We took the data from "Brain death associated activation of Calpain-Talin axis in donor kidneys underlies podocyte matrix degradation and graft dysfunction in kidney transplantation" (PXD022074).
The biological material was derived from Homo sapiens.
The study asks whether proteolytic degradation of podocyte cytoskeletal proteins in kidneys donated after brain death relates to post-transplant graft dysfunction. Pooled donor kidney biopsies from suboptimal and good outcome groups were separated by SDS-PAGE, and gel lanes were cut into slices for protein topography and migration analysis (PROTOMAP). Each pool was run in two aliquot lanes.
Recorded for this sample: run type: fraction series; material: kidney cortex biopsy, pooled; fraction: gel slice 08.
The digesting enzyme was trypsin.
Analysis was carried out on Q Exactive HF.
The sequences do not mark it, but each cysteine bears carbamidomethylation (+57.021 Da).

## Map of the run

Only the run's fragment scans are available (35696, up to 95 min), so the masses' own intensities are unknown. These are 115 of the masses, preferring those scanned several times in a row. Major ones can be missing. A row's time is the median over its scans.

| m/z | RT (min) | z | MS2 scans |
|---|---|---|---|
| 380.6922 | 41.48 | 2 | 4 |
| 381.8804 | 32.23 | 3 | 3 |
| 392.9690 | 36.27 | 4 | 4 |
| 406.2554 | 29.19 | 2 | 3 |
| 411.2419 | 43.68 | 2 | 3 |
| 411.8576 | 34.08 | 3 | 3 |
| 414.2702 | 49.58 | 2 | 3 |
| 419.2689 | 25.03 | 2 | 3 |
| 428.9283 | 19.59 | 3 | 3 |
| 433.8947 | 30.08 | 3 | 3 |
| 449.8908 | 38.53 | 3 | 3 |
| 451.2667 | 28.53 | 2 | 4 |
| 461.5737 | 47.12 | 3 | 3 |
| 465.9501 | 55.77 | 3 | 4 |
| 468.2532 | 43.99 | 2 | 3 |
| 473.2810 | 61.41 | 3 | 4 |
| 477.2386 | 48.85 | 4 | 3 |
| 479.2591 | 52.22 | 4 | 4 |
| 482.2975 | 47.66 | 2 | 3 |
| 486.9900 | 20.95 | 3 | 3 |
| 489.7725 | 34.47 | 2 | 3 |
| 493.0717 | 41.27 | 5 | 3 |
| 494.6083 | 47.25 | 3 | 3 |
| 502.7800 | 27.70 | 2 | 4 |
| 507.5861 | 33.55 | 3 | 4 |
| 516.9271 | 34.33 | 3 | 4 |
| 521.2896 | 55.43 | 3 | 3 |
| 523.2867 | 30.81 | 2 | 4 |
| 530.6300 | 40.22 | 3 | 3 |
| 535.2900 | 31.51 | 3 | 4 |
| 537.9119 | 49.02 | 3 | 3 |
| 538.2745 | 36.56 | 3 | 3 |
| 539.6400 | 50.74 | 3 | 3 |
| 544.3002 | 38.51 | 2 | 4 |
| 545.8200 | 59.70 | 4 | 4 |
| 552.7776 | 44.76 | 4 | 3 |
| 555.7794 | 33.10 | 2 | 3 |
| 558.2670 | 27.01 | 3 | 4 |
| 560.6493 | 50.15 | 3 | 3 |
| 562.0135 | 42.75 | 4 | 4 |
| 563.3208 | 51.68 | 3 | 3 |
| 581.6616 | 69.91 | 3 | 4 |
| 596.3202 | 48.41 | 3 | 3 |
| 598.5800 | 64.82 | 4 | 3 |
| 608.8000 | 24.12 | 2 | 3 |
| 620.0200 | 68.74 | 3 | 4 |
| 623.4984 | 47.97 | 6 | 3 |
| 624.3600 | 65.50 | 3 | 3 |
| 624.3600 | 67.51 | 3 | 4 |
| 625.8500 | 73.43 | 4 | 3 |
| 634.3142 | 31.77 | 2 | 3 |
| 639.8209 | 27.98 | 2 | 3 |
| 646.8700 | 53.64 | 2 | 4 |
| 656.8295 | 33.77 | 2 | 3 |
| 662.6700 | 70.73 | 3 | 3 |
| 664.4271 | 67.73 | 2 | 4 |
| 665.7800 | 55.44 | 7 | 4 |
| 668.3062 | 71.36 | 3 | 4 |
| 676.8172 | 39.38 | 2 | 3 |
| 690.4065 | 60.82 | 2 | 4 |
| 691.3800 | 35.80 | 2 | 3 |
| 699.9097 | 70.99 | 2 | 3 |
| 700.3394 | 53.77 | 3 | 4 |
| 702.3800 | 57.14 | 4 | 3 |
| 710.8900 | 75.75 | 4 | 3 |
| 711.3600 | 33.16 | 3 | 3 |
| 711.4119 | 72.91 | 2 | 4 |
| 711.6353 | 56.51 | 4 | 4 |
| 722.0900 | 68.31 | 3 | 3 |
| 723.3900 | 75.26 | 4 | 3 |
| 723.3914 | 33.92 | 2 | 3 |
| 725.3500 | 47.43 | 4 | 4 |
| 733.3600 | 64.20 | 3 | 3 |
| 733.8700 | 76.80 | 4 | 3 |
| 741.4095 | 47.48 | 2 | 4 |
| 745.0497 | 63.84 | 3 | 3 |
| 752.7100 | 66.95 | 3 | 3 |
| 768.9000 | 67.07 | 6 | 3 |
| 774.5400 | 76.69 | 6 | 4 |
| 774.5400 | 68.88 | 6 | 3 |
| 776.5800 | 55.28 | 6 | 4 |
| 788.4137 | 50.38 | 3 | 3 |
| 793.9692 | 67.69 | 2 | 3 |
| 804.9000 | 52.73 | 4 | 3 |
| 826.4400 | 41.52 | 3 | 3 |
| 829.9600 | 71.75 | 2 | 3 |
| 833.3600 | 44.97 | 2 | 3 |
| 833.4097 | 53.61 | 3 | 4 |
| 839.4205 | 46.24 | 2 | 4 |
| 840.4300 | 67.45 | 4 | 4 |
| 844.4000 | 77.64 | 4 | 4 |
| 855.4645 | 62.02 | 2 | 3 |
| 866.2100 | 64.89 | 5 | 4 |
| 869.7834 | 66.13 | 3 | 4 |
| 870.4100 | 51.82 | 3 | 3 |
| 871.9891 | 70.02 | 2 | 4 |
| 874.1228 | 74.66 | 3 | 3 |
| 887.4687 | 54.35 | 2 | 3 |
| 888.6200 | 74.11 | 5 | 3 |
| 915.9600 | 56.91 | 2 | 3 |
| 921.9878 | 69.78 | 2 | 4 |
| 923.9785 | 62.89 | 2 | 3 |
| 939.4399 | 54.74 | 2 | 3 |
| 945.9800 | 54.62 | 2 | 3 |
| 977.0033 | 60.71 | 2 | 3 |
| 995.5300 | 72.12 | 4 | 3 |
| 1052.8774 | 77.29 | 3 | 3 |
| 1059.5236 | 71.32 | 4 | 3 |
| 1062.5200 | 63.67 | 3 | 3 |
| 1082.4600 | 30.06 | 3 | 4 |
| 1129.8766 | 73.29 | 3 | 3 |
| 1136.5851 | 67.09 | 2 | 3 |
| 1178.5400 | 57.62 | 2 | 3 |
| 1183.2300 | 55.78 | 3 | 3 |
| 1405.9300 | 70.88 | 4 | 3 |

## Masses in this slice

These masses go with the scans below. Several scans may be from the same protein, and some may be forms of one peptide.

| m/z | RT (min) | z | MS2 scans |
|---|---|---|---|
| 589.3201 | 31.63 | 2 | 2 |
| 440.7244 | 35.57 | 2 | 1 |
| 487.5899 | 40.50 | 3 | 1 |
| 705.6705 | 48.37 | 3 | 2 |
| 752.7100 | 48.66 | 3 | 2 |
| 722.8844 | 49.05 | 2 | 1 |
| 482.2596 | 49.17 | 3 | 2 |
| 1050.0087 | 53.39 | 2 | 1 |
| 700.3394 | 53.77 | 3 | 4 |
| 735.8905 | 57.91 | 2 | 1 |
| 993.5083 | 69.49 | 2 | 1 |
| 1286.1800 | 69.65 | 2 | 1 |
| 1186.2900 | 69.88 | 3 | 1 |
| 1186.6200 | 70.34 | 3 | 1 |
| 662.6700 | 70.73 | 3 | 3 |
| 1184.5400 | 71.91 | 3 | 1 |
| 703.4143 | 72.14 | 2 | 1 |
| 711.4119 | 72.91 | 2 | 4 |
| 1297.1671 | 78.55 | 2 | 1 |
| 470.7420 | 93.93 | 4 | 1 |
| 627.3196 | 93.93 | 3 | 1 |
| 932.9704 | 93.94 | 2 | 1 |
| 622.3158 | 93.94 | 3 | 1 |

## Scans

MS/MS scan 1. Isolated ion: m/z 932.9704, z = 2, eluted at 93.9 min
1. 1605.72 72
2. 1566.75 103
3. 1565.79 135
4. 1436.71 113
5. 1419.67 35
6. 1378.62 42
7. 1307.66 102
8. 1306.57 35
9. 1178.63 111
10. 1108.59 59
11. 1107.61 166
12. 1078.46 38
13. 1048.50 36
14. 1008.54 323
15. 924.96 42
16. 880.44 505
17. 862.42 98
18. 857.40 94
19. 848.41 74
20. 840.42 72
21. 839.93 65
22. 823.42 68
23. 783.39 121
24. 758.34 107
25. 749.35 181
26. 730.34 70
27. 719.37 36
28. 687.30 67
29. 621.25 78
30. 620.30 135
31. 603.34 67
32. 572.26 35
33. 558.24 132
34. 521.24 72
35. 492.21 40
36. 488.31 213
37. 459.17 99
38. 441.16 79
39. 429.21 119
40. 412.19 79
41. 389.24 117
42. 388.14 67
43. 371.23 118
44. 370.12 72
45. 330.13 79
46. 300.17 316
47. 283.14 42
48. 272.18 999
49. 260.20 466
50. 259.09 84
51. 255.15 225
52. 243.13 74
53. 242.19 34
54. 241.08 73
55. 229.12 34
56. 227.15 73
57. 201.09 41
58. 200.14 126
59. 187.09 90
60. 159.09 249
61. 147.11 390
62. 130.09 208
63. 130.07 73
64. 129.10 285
Assigned peaks: 129.10 y1-H2O | 130.09 y1-NH3 | 147.11 y1 | 159.09 Imm-W | 201.09 internal EA | 229.12 internal VE | 241.08 internal EE-H2O | 242.19 y2-H2O | 243.13 internal IE | 259.09 internal EE | 260.20 y2 | 272.18 a2 | 300.17 b2 | 330.13 internal EEA | 370.12 internal EEE-H2O | 371.23 y3-H2O | 388.14 internal EEE | 389.24 y3 | 429.21 b3 | 459.17 internal EEEA | 488.31 y4 | 603.34 y5 | 687.30 b5 | 730.34 b13-NH3^2 | 758.34 b6 | 783.39 y14^2 | 823.42 y7 | 839.93 y15^2 | 857.40 b7 | 862.42 y8-H2O | 880.44 y8 | 1008.54 y9 | 1107.61 y10 | 1178.63 y11 | 1436.71 y13 | 1565.79 y14 | 1605.72 b14
Top candidate: WIEEEAVKGGYDVEIK - 99%
Protein: Dimethylglycine dehydrogenase, mitochondrial (DMGDH, Q9UI17)

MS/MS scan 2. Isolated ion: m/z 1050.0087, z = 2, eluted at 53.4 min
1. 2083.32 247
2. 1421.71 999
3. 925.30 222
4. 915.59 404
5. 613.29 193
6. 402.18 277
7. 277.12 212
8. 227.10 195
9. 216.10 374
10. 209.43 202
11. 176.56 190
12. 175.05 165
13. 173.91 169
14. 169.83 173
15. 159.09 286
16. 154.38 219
Assigned peaks: 159.09 Imm-W | 216.10 b2 | 227.10 internal EP | 277.12 internal FE | 402.18 b3 | 613.29 y10^2 | 1421.71 y12
Top candidate: TNWFEPVGSEYKQVMQR - 90%
Protein: Dimethylglycine dehydrogenase, mitochondrial (DMGDH, Q9UI17)

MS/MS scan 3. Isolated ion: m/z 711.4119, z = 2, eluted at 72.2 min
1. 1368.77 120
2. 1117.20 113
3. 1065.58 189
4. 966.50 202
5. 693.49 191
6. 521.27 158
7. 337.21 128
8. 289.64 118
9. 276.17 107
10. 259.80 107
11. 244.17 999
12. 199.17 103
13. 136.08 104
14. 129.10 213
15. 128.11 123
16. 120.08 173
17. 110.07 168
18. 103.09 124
Assigned peaks: 110.07 Imm-H | 120.08 Imm-F | 128.11 a1 | 129.10 y1-H2O | 244.17 y2 | 521.27 b4 | 966.50 b8 | 1065.58 b9
Top candidate: [Acetyl]-LLDHLFANVIPK - 35%
Protein: Dimethylglycine dehydrogenase, mitochondrial (DMGDH, Q9UI17), if the peptide is right

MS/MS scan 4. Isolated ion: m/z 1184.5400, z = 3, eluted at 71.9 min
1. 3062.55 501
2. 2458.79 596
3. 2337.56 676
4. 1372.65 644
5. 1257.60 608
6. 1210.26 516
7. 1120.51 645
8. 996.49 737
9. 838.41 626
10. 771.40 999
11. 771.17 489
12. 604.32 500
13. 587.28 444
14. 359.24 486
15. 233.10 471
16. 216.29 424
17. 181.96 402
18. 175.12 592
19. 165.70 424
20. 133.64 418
Assigned peaks: 175.12 y1 | 359.24 y3 | 587.28 b5 | 604.32 y5 | 771.40 b7 | 838.41 y7 | 996.49 y9 | 1120.51 b10 | 1257.60 y11 | 1372.65 y12
Top candidate: REDSVALYDAIM[Oxidation]N[Deamidated]AGQEEGIDNFGTYAMNALR - 45% or REDSVALYDAIM[Oxidation]NAGQEEGIDNFGTYAMNALR picked at isotope +1 - 35% or REDSVALYDAIM[Oxidation]NAGQ[Deamidated]EEGIDNFGTYAMNALR - 10%
Deamidation and a 13C precursor both add about 1 Da.
Protein: Dimethylglycine dehydrogenase, mitochondrial (DMGDH, Q9UI17)

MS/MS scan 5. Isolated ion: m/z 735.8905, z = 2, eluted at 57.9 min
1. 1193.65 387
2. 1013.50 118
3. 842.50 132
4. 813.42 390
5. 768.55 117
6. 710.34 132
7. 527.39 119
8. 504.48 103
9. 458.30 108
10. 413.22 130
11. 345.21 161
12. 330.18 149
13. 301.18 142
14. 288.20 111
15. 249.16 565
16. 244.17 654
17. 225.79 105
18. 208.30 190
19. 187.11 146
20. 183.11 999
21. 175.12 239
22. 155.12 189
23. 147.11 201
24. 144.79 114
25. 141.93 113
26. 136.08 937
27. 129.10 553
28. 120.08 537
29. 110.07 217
Assigned peaks: 110.07 Imm-H | 120.08 Imm-F | 129.10 y1-H2O | 147.11 y1 | 155.12 a2 | 183.11 b2 | 244.17 y2 | 330.18 b3 | 345.21 y3 | 413.22 b4-H2O | 458.30 y4 | 813.42 y7 | 1013.50 b9
Top candidate: [Delta:H(2)C(2)]-VGFTNISHMLTPK - 85%
Protein: Dimethylglycine dehydrogenase, mitochondrial (DMGDH, Q9UI17)

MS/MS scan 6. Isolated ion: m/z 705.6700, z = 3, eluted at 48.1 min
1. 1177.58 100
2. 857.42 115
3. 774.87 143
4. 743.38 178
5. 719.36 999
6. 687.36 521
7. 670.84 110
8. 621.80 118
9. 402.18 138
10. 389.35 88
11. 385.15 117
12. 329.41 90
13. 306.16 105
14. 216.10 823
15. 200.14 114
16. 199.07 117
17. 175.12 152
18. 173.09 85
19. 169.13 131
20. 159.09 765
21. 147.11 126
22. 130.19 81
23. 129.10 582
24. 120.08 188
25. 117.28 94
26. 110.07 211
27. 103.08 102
Assigned peaks: 120.08 Imm-F | 159.09 Imm-W | 175.12 y1 | 199.07 b2-NH3 | 216.10 b2 | 385.15 b3-NH3 | 402.18 b3 | 670.84 y11^2 | 687.36 y12-CH4SO^2 | 719.36 y12^2 | 857.42 y14^2
Top candidate: TNWFEPVGSEYKQVM[Oxidation]QR - 90%
Protein: Dimethylglycine dehydrogenase, mitochondrial (DMGDH, Q9UI17)

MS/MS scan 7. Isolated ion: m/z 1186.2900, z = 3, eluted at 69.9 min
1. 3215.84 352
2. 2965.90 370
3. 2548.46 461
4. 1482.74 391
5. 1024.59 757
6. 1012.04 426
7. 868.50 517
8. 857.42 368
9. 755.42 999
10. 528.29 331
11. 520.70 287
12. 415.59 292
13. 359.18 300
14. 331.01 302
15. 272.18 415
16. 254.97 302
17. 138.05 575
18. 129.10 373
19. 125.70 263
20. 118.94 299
Assigned peaks: 272.18 a2 | 528.29 y5 | 755.42 y8 | 868.50 y9 | 1024.59 y11
Top candidate: WIEEEAVKGGYDVEIKNITDELGVLGVAGPQAR picked at isotope +1 - 55% or WIEEEAVKGGYDVEIKN[Deamidated]ITDELGVLGVAGPQAR - 5%
Deamidation and a 13C precursor both add about 1 Da.
Protein: Dimethylglycine dehydrogenase, mitochondrial (DMGDH, Q9UI17), if the peptide is right

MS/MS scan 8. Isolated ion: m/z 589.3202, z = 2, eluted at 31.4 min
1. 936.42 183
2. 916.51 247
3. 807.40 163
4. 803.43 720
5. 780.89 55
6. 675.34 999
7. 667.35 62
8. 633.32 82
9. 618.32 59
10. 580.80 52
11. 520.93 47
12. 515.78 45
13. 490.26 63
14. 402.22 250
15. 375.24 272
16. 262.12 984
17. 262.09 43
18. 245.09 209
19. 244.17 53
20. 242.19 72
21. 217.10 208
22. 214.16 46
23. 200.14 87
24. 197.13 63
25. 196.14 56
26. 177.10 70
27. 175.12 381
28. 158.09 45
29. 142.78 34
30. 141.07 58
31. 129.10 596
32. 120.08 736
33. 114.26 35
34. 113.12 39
Assigned peaks: 120.08 Imm-F | 158.09 y1-NH3 | 175.12 y1 | 242.19 internal IK | 245.09 b2-NH3 | 262.12 b2 | 375.24 y3 | 402.22 y7^2 | 490.26 y4 | 515.78 y9^2 | 580.80 parent-NH3^2 | 618.32 y5 | 675.34 y6 | 803.43 y7 | 916.51 y8
Top candidate: FNIKGQDSIR - 99%
Protein: Dimethylglycine dehydrogenase, mitochondrial (DMGDH, Q9UI17)

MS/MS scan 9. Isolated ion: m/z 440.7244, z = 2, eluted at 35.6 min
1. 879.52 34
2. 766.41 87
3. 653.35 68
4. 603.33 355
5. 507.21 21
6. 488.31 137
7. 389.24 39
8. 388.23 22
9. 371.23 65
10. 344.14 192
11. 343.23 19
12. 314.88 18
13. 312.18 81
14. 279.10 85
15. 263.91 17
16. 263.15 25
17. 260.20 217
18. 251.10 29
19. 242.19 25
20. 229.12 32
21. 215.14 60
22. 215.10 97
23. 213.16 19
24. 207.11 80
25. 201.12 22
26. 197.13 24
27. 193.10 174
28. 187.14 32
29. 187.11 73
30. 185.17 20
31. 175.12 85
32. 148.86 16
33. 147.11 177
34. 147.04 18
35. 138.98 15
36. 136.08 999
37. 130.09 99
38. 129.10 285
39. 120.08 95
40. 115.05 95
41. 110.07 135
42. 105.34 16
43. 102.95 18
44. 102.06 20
Relative to scan 1, this peptide measures about 984.49 Da lighter. Recurring here: that scan's y1, y2, y3, y4 and y5.
Assigned peaks: 102.06 Imm-E | 115.05 b2 | 129.10 y1-H2O | 130.09 y1-NH3 | 136.08 Imm-Y | 147.11 y1 | 187.11 internal DV-CO | 201.12 internal VE-CO | 215.10 internal DV | 229.12 internal VE | 242.19 y2-H2O | 251.10 internal YD-CO | 260.20 y2 | 279.10 internal YD | 344.14 internal DVE | 371.23 y3-H2O | 389.24 y3 | 488.31 y4 | 603.33 y5
Top candidate: GGYDVEIK - 99%
Protein: Dimethylglycine dehydrogenase, mitochondrial (DMGDH, Q9UI17)

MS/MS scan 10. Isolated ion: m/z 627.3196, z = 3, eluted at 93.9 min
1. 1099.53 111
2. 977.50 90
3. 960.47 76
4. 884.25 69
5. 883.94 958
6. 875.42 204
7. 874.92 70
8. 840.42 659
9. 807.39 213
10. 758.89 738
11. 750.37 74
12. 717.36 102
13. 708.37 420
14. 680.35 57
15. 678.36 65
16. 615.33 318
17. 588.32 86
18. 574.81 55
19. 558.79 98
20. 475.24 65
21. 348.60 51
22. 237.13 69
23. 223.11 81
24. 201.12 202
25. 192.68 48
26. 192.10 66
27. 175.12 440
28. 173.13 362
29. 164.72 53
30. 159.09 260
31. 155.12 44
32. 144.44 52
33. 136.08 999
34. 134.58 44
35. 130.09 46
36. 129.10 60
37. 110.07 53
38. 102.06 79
Assigned peaks: 102.06 Imm-E | 110.07 Imm-H | 136.08 Imm-Y | 159.09 Imm-W | 173.13 a2 | 175.12 y1 | 201.12 b2 | 558.79 y8^2 | 615.33 y9^2 | 708.37 y11^2 | 750.37 y12-NH3^2 | 758.89 y12^2 | 840.42 y13^2 | 875.42 y14-NH3^2 | 883.94 y14^2
Top candidate: ISYTGELGWELYHRR - 99%
Protein: Dimethylglycine dehydrogenase, mitochondrial (DMGDH, Q9UI17)

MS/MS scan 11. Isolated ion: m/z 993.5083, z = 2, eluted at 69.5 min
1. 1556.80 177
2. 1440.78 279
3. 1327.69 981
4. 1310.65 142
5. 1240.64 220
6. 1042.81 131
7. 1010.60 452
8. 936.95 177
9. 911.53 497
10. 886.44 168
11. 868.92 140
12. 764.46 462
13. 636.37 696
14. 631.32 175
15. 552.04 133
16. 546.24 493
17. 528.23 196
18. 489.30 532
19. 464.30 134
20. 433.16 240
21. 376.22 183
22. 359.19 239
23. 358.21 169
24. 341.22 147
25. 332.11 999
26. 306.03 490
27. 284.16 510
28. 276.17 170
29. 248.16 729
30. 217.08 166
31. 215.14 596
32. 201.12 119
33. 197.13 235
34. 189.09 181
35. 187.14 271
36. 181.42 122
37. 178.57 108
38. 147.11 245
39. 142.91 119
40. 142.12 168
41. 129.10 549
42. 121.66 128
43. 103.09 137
Assigned peaks: 129.10 y1-H2O | 147.11 y1 | 187.14 a2 | 189.09 internal TS | 197.13 b2-H2O | 201.12 internal LS | 215.14 b2 | 217.08 internal SE | 248.16 y2 | 276.17 internal FK | 284.16 b3-H2O | 332.11 internal SED | 358.21 y3-H2O | 359.19 y3-NH3 | 376.22 y3 | 433.16 internal TSED | 489.30 y4 | 528.23 b5-H2O | 546.24 b5 | 636.37 y5 | 764.46 y6 | 886.44 y15^2 | 911.53 y7 | 936.95 y16^2 | 1010.60 y8 | 1240.64 y10 | 1310.65 y11-NH3 | 1327.69 y11 | 1440.78 y12
Top candidate: LTSEDLSDDVFKFLQTK - 99%
Protein: Dimethylglycine dehydrogenase, mitochondrial (DMGDH, Q9UI17)

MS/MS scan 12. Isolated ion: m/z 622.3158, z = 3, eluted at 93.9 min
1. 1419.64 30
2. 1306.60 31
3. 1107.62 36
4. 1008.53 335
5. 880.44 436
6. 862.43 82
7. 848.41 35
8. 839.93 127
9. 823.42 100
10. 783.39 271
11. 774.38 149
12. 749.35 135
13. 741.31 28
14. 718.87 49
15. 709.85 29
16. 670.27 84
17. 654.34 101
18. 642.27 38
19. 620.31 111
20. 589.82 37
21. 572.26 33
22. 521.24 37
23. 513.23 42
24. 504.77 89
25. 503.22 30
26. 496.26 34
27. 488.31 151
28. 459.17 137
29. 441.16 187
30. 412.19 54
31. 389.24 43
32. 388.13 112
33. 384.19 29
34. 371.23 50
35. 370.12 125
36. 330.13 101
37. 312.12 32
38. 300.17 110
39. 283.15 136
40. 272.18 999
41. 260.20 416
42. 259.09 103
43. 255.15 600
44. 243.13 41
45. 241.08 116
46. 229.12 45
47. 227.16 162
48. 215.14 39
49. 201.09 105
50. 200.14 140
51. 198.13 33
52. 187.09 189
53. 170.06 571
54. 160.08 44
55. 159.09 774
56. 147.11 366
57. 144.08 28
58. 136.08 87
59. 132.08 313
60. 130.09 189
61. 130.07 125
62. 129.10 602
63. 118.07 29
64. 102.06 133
Same neutral mass as scan 1, in a different charge state and at about the same time. Shared peaks include that scan's y3, y4, y7, y8, y9, y10, y14^2 and y15^2.
Assigned peaks: 102.06 Imm-E | 129.10 y1-H2O | 130.09 y1-NH3 | 136.08 Imm-Y | 147.11 y1 | 159.09 Imm-W | 201.09 internal EA | 215.14 internal IE-CO | 229.12 internal VE | 241.08 internal EE-H2O | 243.13 internal IE | 259.09 internal EE | 260.20 y2 | 272.18 a2 | 300.17 b2 | 312.12 internal EEA-H2O | 330.13 internal EEA | 370.12 internal EEE-H2O | 371.23 y3-H2O | 388.13 internal EEE | 389.24 y3 | 459.17 internal EEEA | 488.31 y4 | 496.26 y9-NH3^2 | 504.77 y9^2 | 589.82 y11^2 | 654.34 y12^2 | 709.85 y13-H2O^2 | 718.87 y13^2 | 774.38 y14-H2O^2 | 783.39 y14^2 | 823.42 y7 | 839.93 y15^2 | 862.43 y8-H2O | 880.44 y8 | 1008.53 y9 | 1107.62 y10
Top candidate: WIEEEAVKGGYDVEIK - 99%
Protein: Dimethylglycine dehydrogenase, mitochondrial (DMGDH, Q9UI17)

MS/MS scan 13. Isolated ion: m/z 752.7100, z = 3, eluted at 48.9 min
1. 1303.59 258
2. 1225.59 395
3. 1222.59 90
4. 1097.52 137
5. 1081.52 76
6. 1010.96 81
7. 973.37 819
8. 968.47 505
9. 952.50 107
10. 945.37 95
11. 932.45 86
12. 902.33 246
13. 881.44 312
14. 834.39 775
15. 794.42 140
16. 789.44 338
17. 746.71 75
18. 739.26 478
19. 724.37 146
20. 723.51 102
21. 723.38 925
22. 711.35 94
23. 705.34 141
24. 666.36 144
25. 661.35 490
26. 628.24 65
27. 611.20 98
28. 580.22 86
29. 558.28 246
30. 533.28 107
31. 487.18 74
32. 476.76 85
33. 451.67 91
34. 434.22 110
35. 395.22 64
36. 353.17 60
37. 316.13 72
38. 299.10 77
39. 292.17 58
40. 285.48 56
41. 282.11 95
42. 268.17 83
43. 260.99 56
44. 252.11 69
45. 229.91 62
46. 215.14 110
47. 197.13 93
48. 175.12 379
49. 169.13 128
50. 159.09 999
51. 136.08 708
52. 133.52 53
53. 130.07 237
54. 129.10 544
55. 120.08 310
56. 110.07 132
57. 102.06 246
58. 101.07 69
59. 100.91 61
Assigned peaks: 101.07 Imm-Q | 102.06 Imm-E | 120.08 Imm-F | 136.08 Imm-Y | 159.09 Imm-W | 169.13 internal PV-CO | 175.12 y1 | 197.13 internal PV | 353.17 b5^2 | 395.22 y6^2 | 434.22 y3 | 476.76 y7^2 | 533.28 y4 | 558.28 b4 | 661.35 y5 | 705.34 b5 | 711.35 y12^2 | 746.71 parent-NH3^3 | 789.44 y6 | 834.39 b6 | 952.50 y7 | 968.47 b16-NH3^2 | 1225.59 y10 | 1303.59 b11
Top candidate: RTNWFEPVGSEYKQVMQR picked at isotope +1 - 99%
Protein: Dimethylglycine dehydrogenase, mitochondrial (DMGDH, Q9UI17)

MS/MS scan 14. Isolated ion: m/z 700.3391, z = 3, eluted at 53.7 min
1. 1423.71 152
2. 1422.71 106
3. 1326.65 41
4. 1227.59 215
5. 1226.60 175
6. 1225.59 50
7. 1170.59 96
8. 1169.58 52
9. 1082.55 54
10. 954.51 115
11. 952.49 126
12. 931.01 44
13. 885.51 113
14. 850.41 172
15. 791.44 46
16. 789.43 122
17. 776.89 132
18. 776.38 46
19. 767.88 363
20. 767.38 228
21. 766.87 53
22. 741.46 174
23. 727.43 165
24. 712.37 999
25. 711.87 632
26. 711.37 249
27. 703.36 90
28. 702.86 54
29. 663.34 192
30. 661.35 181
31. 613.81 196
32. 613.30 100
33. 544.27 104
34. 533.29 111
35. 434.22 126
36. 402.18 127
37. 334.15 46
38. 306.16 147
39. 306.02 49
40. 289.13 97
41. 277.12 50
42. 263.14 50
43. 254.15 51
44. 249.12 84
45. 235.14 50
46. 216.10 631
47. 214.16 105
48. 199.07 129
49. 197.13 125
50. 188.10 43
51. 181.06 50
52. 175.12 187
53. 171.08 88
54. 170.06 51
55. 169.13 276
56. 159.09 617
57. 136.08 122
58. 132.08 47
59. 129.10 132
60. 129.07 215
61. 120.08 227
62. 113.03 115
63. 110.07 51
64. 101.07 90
The same neutral mass as scan 2, at another charge and at about the same time. Shared peaks include that scan's b2, b3 and y10^2.
Assigned peaks: 101.07 Imm-Q | 120.08 Imm-F | 136.08 Imm-Y | 159.09 Imm-W | 175.12 y1 | 188.10 a2 | 199.07 b2-NH3 | 216.10 b2 | 254.15 internal PVG | 402.18 b3 | 434.22 y3 | 533.29 y4 | 613.30 y10^2 | 661.35 y5 | 702.86 y12-NH3^2 | 703.36 y12-NH3^2 13C | 711.37 y12^2 | 766.87 y13-H2O^2 | 767.38 y13-NH3^2 | 767.88 y13-NH3^2 13C | 789.43 y6 | 952.49 y7 | 1225.59 y10
Top candidate: TNWFEPVGSEYKQVMQR - 98%
Protein: Dimethylglycine dehydrogenase, mitochondrial (DMGDH, Q9UI17)

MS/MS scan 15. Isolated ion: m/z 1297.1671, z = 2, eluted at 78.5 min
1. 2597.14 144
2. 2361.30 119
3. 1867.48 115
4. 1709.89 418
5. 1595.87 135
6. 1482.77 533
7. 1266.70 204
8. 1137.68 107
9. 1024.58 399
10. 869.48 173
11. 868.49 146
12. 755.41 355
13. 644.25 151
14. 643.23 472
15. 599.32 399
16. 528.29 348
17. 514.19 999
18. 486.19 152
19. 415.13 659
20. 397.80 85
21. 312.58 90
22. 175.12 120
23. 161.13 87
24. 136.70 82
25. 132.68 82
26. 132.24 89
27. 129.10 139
Assigned peaks: 175.12 y1 | 415.13 b4 | 486.19 a5 | 514.19 b5 | 528.29 y5 | 599.32 y6 | 643.23 b6 | 755.41 y8 | 868.49 y9 | 1024.58 y11 | 1137.68 y12 | 1266.70 y13 | 1482.77 y15 | 1595.87 y16 | 1709.89 y17
Top candidate: GGYDVEIKNITDELGVLGVAGPQAR and a sodium ion in place of a proton (+21.982 Da), position not fixed by the fragments - 90%
Protein: Dimethylglycine dehydrogenase, mitochondrial (DMGDH, Q9UI17)

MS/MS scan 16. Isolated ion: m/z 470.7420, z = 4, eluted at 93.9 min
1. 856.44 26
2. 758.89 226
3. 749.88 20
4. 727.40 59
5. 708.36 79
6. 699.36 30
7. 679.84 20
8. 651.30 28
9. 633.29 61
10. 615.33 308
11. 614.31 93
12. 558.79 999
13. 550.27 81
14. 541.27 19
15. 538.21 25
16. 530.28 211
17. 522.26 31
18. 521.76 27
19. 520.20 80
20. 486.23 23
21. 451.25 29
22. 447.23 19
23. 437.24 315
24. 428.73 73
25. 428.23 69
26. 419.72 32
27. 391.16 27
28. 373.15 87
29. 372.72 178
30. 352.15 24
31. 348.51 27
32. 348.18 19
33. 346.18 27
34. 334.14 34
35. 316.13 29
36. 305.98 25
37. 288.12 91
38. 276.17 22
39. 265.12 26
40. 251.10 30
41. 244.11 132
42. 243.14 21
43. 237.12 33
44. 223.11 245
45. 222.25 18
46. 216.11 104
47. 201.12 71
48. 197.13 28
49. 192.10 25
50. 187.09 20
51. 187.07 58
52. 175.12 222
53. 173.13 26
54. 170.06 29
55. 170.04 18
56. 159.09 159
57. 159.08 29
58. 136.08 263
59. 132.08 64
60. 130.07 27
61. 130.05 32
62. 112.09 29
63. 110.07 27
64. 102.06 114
Same neutral mass as scan 10, in a different charge state and at about the same time. Shared peaks include scan 10's b2, y1, y8^2, y9^2, y11^2 and y12^2.
Assigned peaks: 102.06 Imm-E | 110.07 Imm-H | 112.09 Imm-R-NH3 | 136.08 Imm-Y | 159.08 internal TG | 159.09 Imm-W | 173.13 a2 | 175.12 y1 | 187.07 internal GE | 201.12 b2 | 216.11 internal GW-CO | 223.11 internal SY-CO | 237.12 internal YT-CO | 243.14 internal EL | 244.11 internal GW | 251.10 internal SY | 265.12 internal YT | 288.12 internal TGE | 316.13 internal WE | 334.14 internal SYT-H2O | 346.18 b3-H2O | 352.15 internal SYT | 372.72 y5^2 | 373.15 internal GWE | 428.23 y6-H2O^2 | 428.73 y6-NH3^2 | 437.24 y6^2 | 447.23 b4-H2O | 451.25 y3-NH3 | 486.23 internal ELGW | 521.76 y7-NH3^2 | 522.26 y7-NH3^2 13C | 530.28 y7^2 | 550.27 y8-NH3^2 | 558.79 y8^2 | 614.31 y4-NH3 | 615.33 y9^2 | 633.29 b6-H2O | 651.30 b6 | 699.36 y11-H2O^2 | 708.36 y11^2 | 727.40 y5-NH3 | 749.88 y12-H2O^2 | 758.89 y12^2 | 856.44 y6-NH3
Top candidate: ISYTGELGWELYHRR - 99%
Protein: Dimethylglycine dehydrogenase, mitochondrial (DMGDH, Q9UI17)

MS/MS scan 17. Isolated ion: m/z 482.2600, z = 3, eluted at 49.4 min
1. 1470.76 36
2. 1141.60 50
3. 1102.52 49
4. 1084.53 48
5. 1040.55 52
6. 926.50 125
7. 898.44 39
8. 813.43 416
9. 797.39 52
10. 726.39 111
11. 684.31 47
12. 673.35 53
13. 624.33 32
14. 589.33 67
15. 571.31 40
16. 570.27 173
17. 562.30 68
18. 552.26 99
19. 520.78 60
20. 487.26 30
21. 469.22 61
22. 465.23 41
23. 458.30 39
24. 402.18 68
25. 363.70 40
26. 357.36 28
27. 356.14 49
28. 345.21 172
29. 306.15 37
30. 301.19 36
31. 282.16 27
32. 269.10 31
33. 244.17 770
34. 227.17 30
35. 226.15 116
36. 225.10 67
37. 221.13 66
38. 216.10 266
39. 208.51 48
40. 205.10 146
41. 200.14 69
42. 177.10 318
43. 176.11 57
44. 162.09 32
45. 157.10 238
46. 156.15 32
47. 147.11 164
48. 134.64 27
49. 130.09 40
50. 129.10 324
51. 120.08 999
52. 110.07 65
Against scan 5, the neutral mass is about 26.01 Da lighter. The peaks in common include scan 5's y1, y2, y3, y4 and y7.
Assigned peaks: 110.07 Imm-H | 120.08 Imm-F | 129.10 a2 | 130.09 y1-NH3 | 147.11 y1 | 157.10 b2 | 177.10 internal GF-CO | 205.10 internal GF | 216.10 internal TN | 225.10 internal SH | 226.15 y2-H2O | 244.17 y2 | 269.10 internal HM | 306.15 internal GFT | 345.21 y3 | 356.14 internal SHM | 363.70 y6^2 | 458.30 y4 | 469.22 internal ISHM | 520.78 y9^2 | 562.30 y10-H2O^2 | 571.31 y10^2 | 589.33 y5 | 673.35 y12^2 | 726.39 y6 | 813.43 y7 | 926.50 y8 | 1040.55 y9 | 1141.60 y10
Top candidate: VGFTNISHMLTPK - 99%
Protein: Dimethylglycine dehydrogenase, mitochondrial (DMGDH, Q9UI17)

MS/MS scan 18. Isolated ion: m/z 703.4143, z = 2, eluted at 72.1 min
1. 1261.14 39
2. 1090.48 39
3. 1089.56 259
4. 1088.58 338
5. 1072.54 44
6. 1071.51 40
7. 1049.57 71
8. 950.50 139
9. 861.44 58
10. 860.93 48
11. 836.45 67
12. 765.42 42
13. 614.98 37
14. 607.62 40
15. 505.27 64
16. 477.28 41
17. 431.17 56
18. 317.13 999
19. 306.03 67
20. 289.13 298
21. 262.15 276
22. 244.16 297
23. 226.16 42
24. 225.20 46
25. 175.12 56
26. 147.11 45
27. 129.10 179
Assigned peaks: 129.10 y1-H2O | 147.11 y1 | 225.20 a2 | 226.16 y2-H2O | 244.16 y2 | 477.28 a4 | 505.27 b4 | 765.42 b6 | 836.45 b7 | 950.50 b8 | 1049.57 b9
Top candidate: [Delta:H(2)C(2)]-LLDHLFANVIPK - 85%
Protein: Dimethylglycine dehydrogenase, mitochondrial (DMGDH, Q9UI17)

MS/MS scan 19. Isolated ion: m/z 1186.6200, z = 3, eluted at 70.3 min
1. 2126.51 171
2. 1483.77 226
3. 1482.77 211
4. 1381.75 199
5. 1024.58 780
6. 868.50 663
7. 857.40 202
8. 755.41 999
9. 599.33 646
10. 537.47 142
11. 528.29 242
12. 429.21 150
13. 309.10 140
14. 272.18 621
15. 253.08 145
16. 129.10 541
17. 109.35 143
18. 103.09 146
Assigned peaks: 272.18 a2 | 429.21 b3 | 528.29 y5 | 599.33 y6 | 755.41 y8 | 857.40 b7 | 868.50 y9 | 1024.58 y11 | 1381.75 y14 | 1482.77 y15 | 1483.77 y15 13C
Top candidate: WIEEEAVKGGYDVEIKNITDELGVLGVAGPQAR picked at isotope +2 - 80% or WIEEEAVKGGYDVEIKN[Deamidated]ITDELGVLGVAGPQAR picked at isotope +1 - 5%
Deamidation and a 13C precursor both add about 1 Da.
Protein: Dimethylglycine dehydrogenase, mitochondrial (DMGDH, Q9UI17)

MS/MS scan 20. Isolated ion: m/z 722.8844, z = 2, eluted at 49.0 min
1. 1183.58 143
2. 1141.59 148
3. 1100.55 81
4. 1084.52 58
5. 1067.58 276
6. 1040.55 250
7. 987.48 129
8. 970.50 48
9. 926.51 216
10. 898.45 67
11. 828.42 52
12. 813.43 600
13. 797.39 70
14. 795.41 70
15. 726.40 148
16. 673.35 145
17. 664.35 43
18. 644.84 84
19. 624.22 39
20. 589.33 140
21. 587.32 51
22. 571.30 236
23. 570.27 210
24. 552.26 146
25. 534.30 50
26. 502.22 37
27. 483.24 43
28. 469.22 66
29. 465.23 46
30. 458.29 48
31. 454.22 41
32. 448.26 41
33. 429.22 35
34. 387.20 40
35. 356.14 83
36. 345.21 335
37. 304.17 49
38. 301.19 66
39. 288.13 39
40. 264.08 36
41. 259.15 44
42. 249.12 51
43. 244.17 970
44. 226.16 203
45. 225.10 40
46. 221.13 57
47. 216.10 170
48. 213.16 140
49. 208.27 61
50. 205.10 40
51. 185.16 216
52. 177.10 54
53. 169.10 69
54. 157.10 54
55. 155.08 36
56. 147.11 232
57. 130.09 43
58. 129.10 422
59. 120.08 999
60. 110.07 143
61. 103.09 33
The same neutral mass as scan 17, in a different charge state and at about the same time. Recurring here: that scan's y5, y6, y7, y8, y9, y10, y10^2 and y12^2.
Assigned peaks: 110.07 Imm-H | 120.08 Imm-F | 129.10 a2 | 130.09 y1-NH3 | 147.11 y1 | 157.10 b2 | 177.10 internal GF-CO | 205.10 internal GF | 216.10 internal TN | 221.13 internal FT-CO | 225.10 internal SH | 226.16 y2-H2O | 244.17 y2 | 249.12 internal FT | 304.17 b3 | 345.21 y3 | 356.14 internal SHM | 387.20 b4-H2O | 458.29 y4 | 469.22 internal ISHM | 483.24 internal HMLT | 502.22 b5-NH3 | 571.30 y10^2 | 589.33 y5 | 644.84 y11^2 | 664.35 y12-H2O^2 | 673.35 y12^2 | 726.40 y6 | 795.41 y7-H2O | 813.43 y7 | 926.51 y8 | 987.48 b9 | 1040.55 y9 | 1100.55 b10 | 1141.59 y10 | 1183.58 b11-H2O
Top candidate: VGFTNISHMLTPK - 99%
Protein: Dimethylglycine dehydrogenase, mitochondrial (DMGDH, Q9UI17)

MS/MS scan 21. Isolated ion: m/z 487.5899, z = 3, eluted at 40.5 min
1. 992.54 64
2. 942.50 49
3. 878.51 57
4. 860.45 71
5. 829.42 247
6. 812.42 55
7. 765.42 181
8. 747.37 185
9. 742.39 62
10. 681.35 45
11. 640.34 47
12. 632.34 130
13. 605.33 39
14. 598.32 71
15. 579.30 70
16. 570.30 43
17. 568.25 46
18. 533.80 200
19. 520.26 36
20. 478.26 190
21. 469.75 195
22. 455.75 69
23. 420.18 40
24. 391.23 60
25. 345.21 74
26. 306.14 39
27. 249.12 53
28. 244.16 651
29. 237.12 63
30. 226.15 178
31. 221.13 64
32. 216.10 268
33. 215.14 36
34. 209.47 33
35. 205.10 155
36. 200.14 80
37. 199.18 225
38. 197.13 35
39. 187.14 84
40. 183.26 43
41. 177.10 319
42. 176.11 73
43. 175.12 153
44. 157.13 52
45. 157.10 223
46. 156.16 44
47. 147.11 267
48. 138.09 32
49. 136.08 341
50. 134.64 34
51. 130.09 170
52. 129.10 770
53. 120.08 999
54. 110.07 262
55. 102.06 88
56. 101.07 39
Compared with scan 17, this peptide measures about 15.99 Da heavier. The peaks in common include scan 17's b2, y1, y2 and y3. Shifted by that mass, divided by the ion's charge: scan 17's y5 to 605.33, y6 to 742.39, y7 to 829.42, y8 to 942.50, y10^2 to 579.30.
Assigned peaks: 110.07 Imm-H | 120.08 Imm-F | 129.10 a2 | 130.09 y1-NH3 | 147.11 y1 | 157.10 b2 | 177.10 internal GF-CO | 187.14 internal LT-CO | 197.13 internal LT-H2O | 205.10 internal GF | 215.14 internal LT | 216.10 internal TN | 221.13 internal FT-CO | 226.15 y2-H2O | 244.16 y2 | 249.12 internal FT | 306.14 internal GFT | 345.21 y3 | 520.26 y9-NH3^2 | 570.30 y10-H2O^2 | 579.30 y10^2 | 605.33 y5 | 632.34 b6 | 681.35 y12^2 | 742.39 y6 | 765.42 y7-CH4SO | 829.42 y7 | 878.51 y8-CH4SO | 942.50 y8
Top candidate: VGFTNISHM[Oxidation]LTPK - 99%
Protein: Dimethylglycine dehydrogenase, mitochondrial (DMGDH, Q9UI17)

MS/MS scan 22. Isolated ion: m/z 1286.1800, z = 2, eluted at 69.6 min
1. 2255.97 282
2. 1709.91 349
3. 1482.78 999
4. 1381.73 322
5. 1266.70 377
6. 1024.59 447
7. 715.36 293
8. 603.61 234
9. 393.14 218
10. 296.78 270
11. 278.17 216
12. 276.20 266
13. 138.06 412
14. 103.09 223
Relative to scan 15, this peptide measures about 21.97 Da lighter. Recurring here: scan 15's y11, y13, y15 and y17. Moved by the same mass: scan 15's b4 to 393.14.
Assigned peaks: 393.14 b4 | 1024.59 y11 | 1266.70 y13 | 1381.73 y14 | 1482.78 y15 | 1709.91 y17
Top candidate: GGYDVEIKNITDELGVLGVAGPQAR - 90%
Protein: Dimethylglycine dehydrogenase, mitochondrial (DMGDH, Q9UI17)

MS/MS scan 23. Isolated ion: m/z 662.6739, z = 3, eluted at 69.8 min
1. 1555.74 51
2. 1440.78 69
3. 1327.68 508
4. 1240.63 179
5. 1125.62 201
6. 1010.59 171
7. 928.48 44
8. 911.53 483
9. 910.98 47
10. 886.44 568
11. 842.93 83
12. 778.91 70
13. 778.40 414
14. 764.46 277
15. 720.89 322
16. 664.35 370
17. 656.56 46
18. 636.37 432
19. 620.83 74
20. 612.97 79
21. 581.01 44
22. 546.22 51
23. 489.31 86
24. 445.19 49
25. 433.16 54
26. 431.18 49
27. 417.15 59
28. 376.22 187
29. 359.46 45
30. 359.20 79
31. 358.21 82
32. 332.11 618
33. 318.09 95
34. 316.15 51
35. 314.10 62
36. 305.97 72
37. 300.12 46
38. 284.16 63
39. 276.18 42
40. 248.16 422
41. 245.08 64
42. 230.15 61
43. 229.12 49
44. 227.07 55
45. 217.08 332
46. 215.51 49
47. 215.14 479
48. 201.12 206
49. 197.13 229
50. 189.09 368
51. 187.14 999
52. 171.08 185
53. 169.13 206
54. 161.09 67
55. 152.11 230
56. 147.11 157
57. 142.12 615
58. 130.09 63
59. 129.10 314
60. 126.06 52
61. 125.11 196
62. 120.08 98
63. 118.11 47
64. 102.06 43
Same neutral mass as scan 11, in a different charge state and at about the same time. Shared peaks include scan 11's y5, y6, y7, y8, y10, y11, y12 and y15^2.
Assigned peaks: 102.06 Imm-E | 120.08 Imm-F | 129.10 y1-H2O | 130.09 y1-NH3 | 147.11 y1 | 161.09 internal TS-CO | 171.08 internal TS-H2O | 187.14 a2 | 189.09 internal TS | 197.13 b2-H2O | 201.12 internal LS | 215.14 b2 | 217.08 internal SE | 227.07 internal ED-H2O | 229.12 internal DL | 230.15 y2-H2O | 245.08 internal ED | 248.16 y2 | 284.16 b3-H2O | 314.10 internal SED-H2O | 316.15 internal DLS | 318.09 internal SDD | 332.11 internal SED | 358.21 y3-H2O | 359.20 y3-NH3 | 376.22 y3 | 431.18 internal DLSD | 433.16 internal TSED | 445.19 internal SEDL | 489.31 y4 | 620.83 y10^2 | 636.37 y5 | 664.35 y11^2 | 720.89 y12^2 | 764.46 y6 | 778.40 y13^2 | 842.93 y14^2 | 886.44 y15^2 | 911.53 y7 | 1010.59 y8 | 1125.62 y9 | 1240.63 y10 | 1327.68 y11 | 1440.78 y12
Top candidate: LTSEDLSDDVFKFLQTK - 99%
Protein: Dimethylglycine dehydrogenase, mitochondrial (DMGDH, Q9UI17)

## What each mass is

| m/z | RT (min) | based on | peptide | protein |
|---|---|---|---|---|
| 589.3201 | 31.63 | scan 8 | FNIKGQDSIR | DMGDH |
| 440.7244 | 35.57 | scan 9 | GGYDVEIK | DMGDH |
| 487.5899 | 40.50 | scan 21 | VGFTNISHM[Oxidation]LTPK | DMGDH |
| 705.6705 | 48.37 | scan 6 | TNWFEPVGSEYKQVM[Oxidation]QR | DMGDH |
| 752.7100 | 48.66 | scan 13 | RTNWFEPVGSEYKQVMQR picked at isotope +1 | DMGDH |
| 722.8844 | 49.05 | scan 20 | VGFTNISHMLTPK | DMGDH |
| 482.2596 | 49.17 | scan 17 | VGFTNISHMLTPK | DMGDH |
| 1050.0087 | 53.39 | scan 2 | TNWFEPVGSEYKQVMQR | DMGDH |
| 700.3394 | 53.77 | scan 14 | TNWFEPVGSEYKQVMQR | DMGDH |
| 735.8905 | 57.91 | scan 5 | [Delta:H(2)C(2)]-VGFTNISHMLTPK | DMGDH |
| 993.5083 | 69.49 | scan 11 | LTSEDLSDDVFKFLQTK | DMGDH |
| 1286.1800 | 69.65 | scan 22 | GGYDVEIKNITDELGVLGVAGPQAR | DMGDH |
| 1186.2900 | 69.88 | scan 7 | WIEEEAVKGGYDVEIKNITDELGVLGVAGPQAR picked at isotope +1 (uncertain) | DMGDH, if the peptide is right |
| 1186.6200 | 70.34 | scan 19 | WIEEEAVKGGYDVEIKNITDELGVLGVAGPQAR picked at isotope +2 (uncertain) | DMGDH |
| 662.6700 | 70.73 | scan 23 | LTSEDLSDDVFKFLQTK | DMGDH |
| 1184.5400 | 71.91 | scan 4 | REDSVALYDAIM[Oxidation]N[Deamidated]AGQEEGIDNFGTYAMNALR (uncertain) | DMGDH |
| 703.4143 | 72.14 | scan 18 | [Delta:H(2)C(2)]-LLDHLFANVIPK | DMGDH |
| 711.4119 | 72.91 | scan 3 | [Acetyl]-LLDHLFANVIPK (only a guess) | DMGDH, if the peptide is right |
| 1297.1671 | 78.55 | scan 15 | GGYDVEIKNITDELGVLGVAGPQAR and a sodium ion in place of a proton (+21.982 Da), position not fixed by the fragments | DMGDH |
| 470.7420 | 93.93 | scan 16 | ISYTGELGWELYHRR | DMGDH |
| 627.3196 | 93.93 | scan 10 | ISYTGELGWELYHRR | DMGDH |
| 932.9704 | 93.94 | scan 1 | WIEEEAVKGGYDVEIK | DMGDH |
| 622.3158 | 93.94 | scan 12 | WIEEEAVKGGYDVEIK | DMGDH |

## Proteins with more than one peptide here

- Scans 1, 2, 4, 5, 6, 8, 9, 10, 11, 12, 13, 14, 15, 16, 17, 18, 19, 20, 21, 22 and 23: 12 peptides of Dimethylglycine dehydrogenase, mitochondrial (DMGDH, Q9UI17). These scans cover residues 511-528, 540-574, 606-638, 644-660 and 674-719 of its 866 residues. Scans 3 and 7 may belong here too.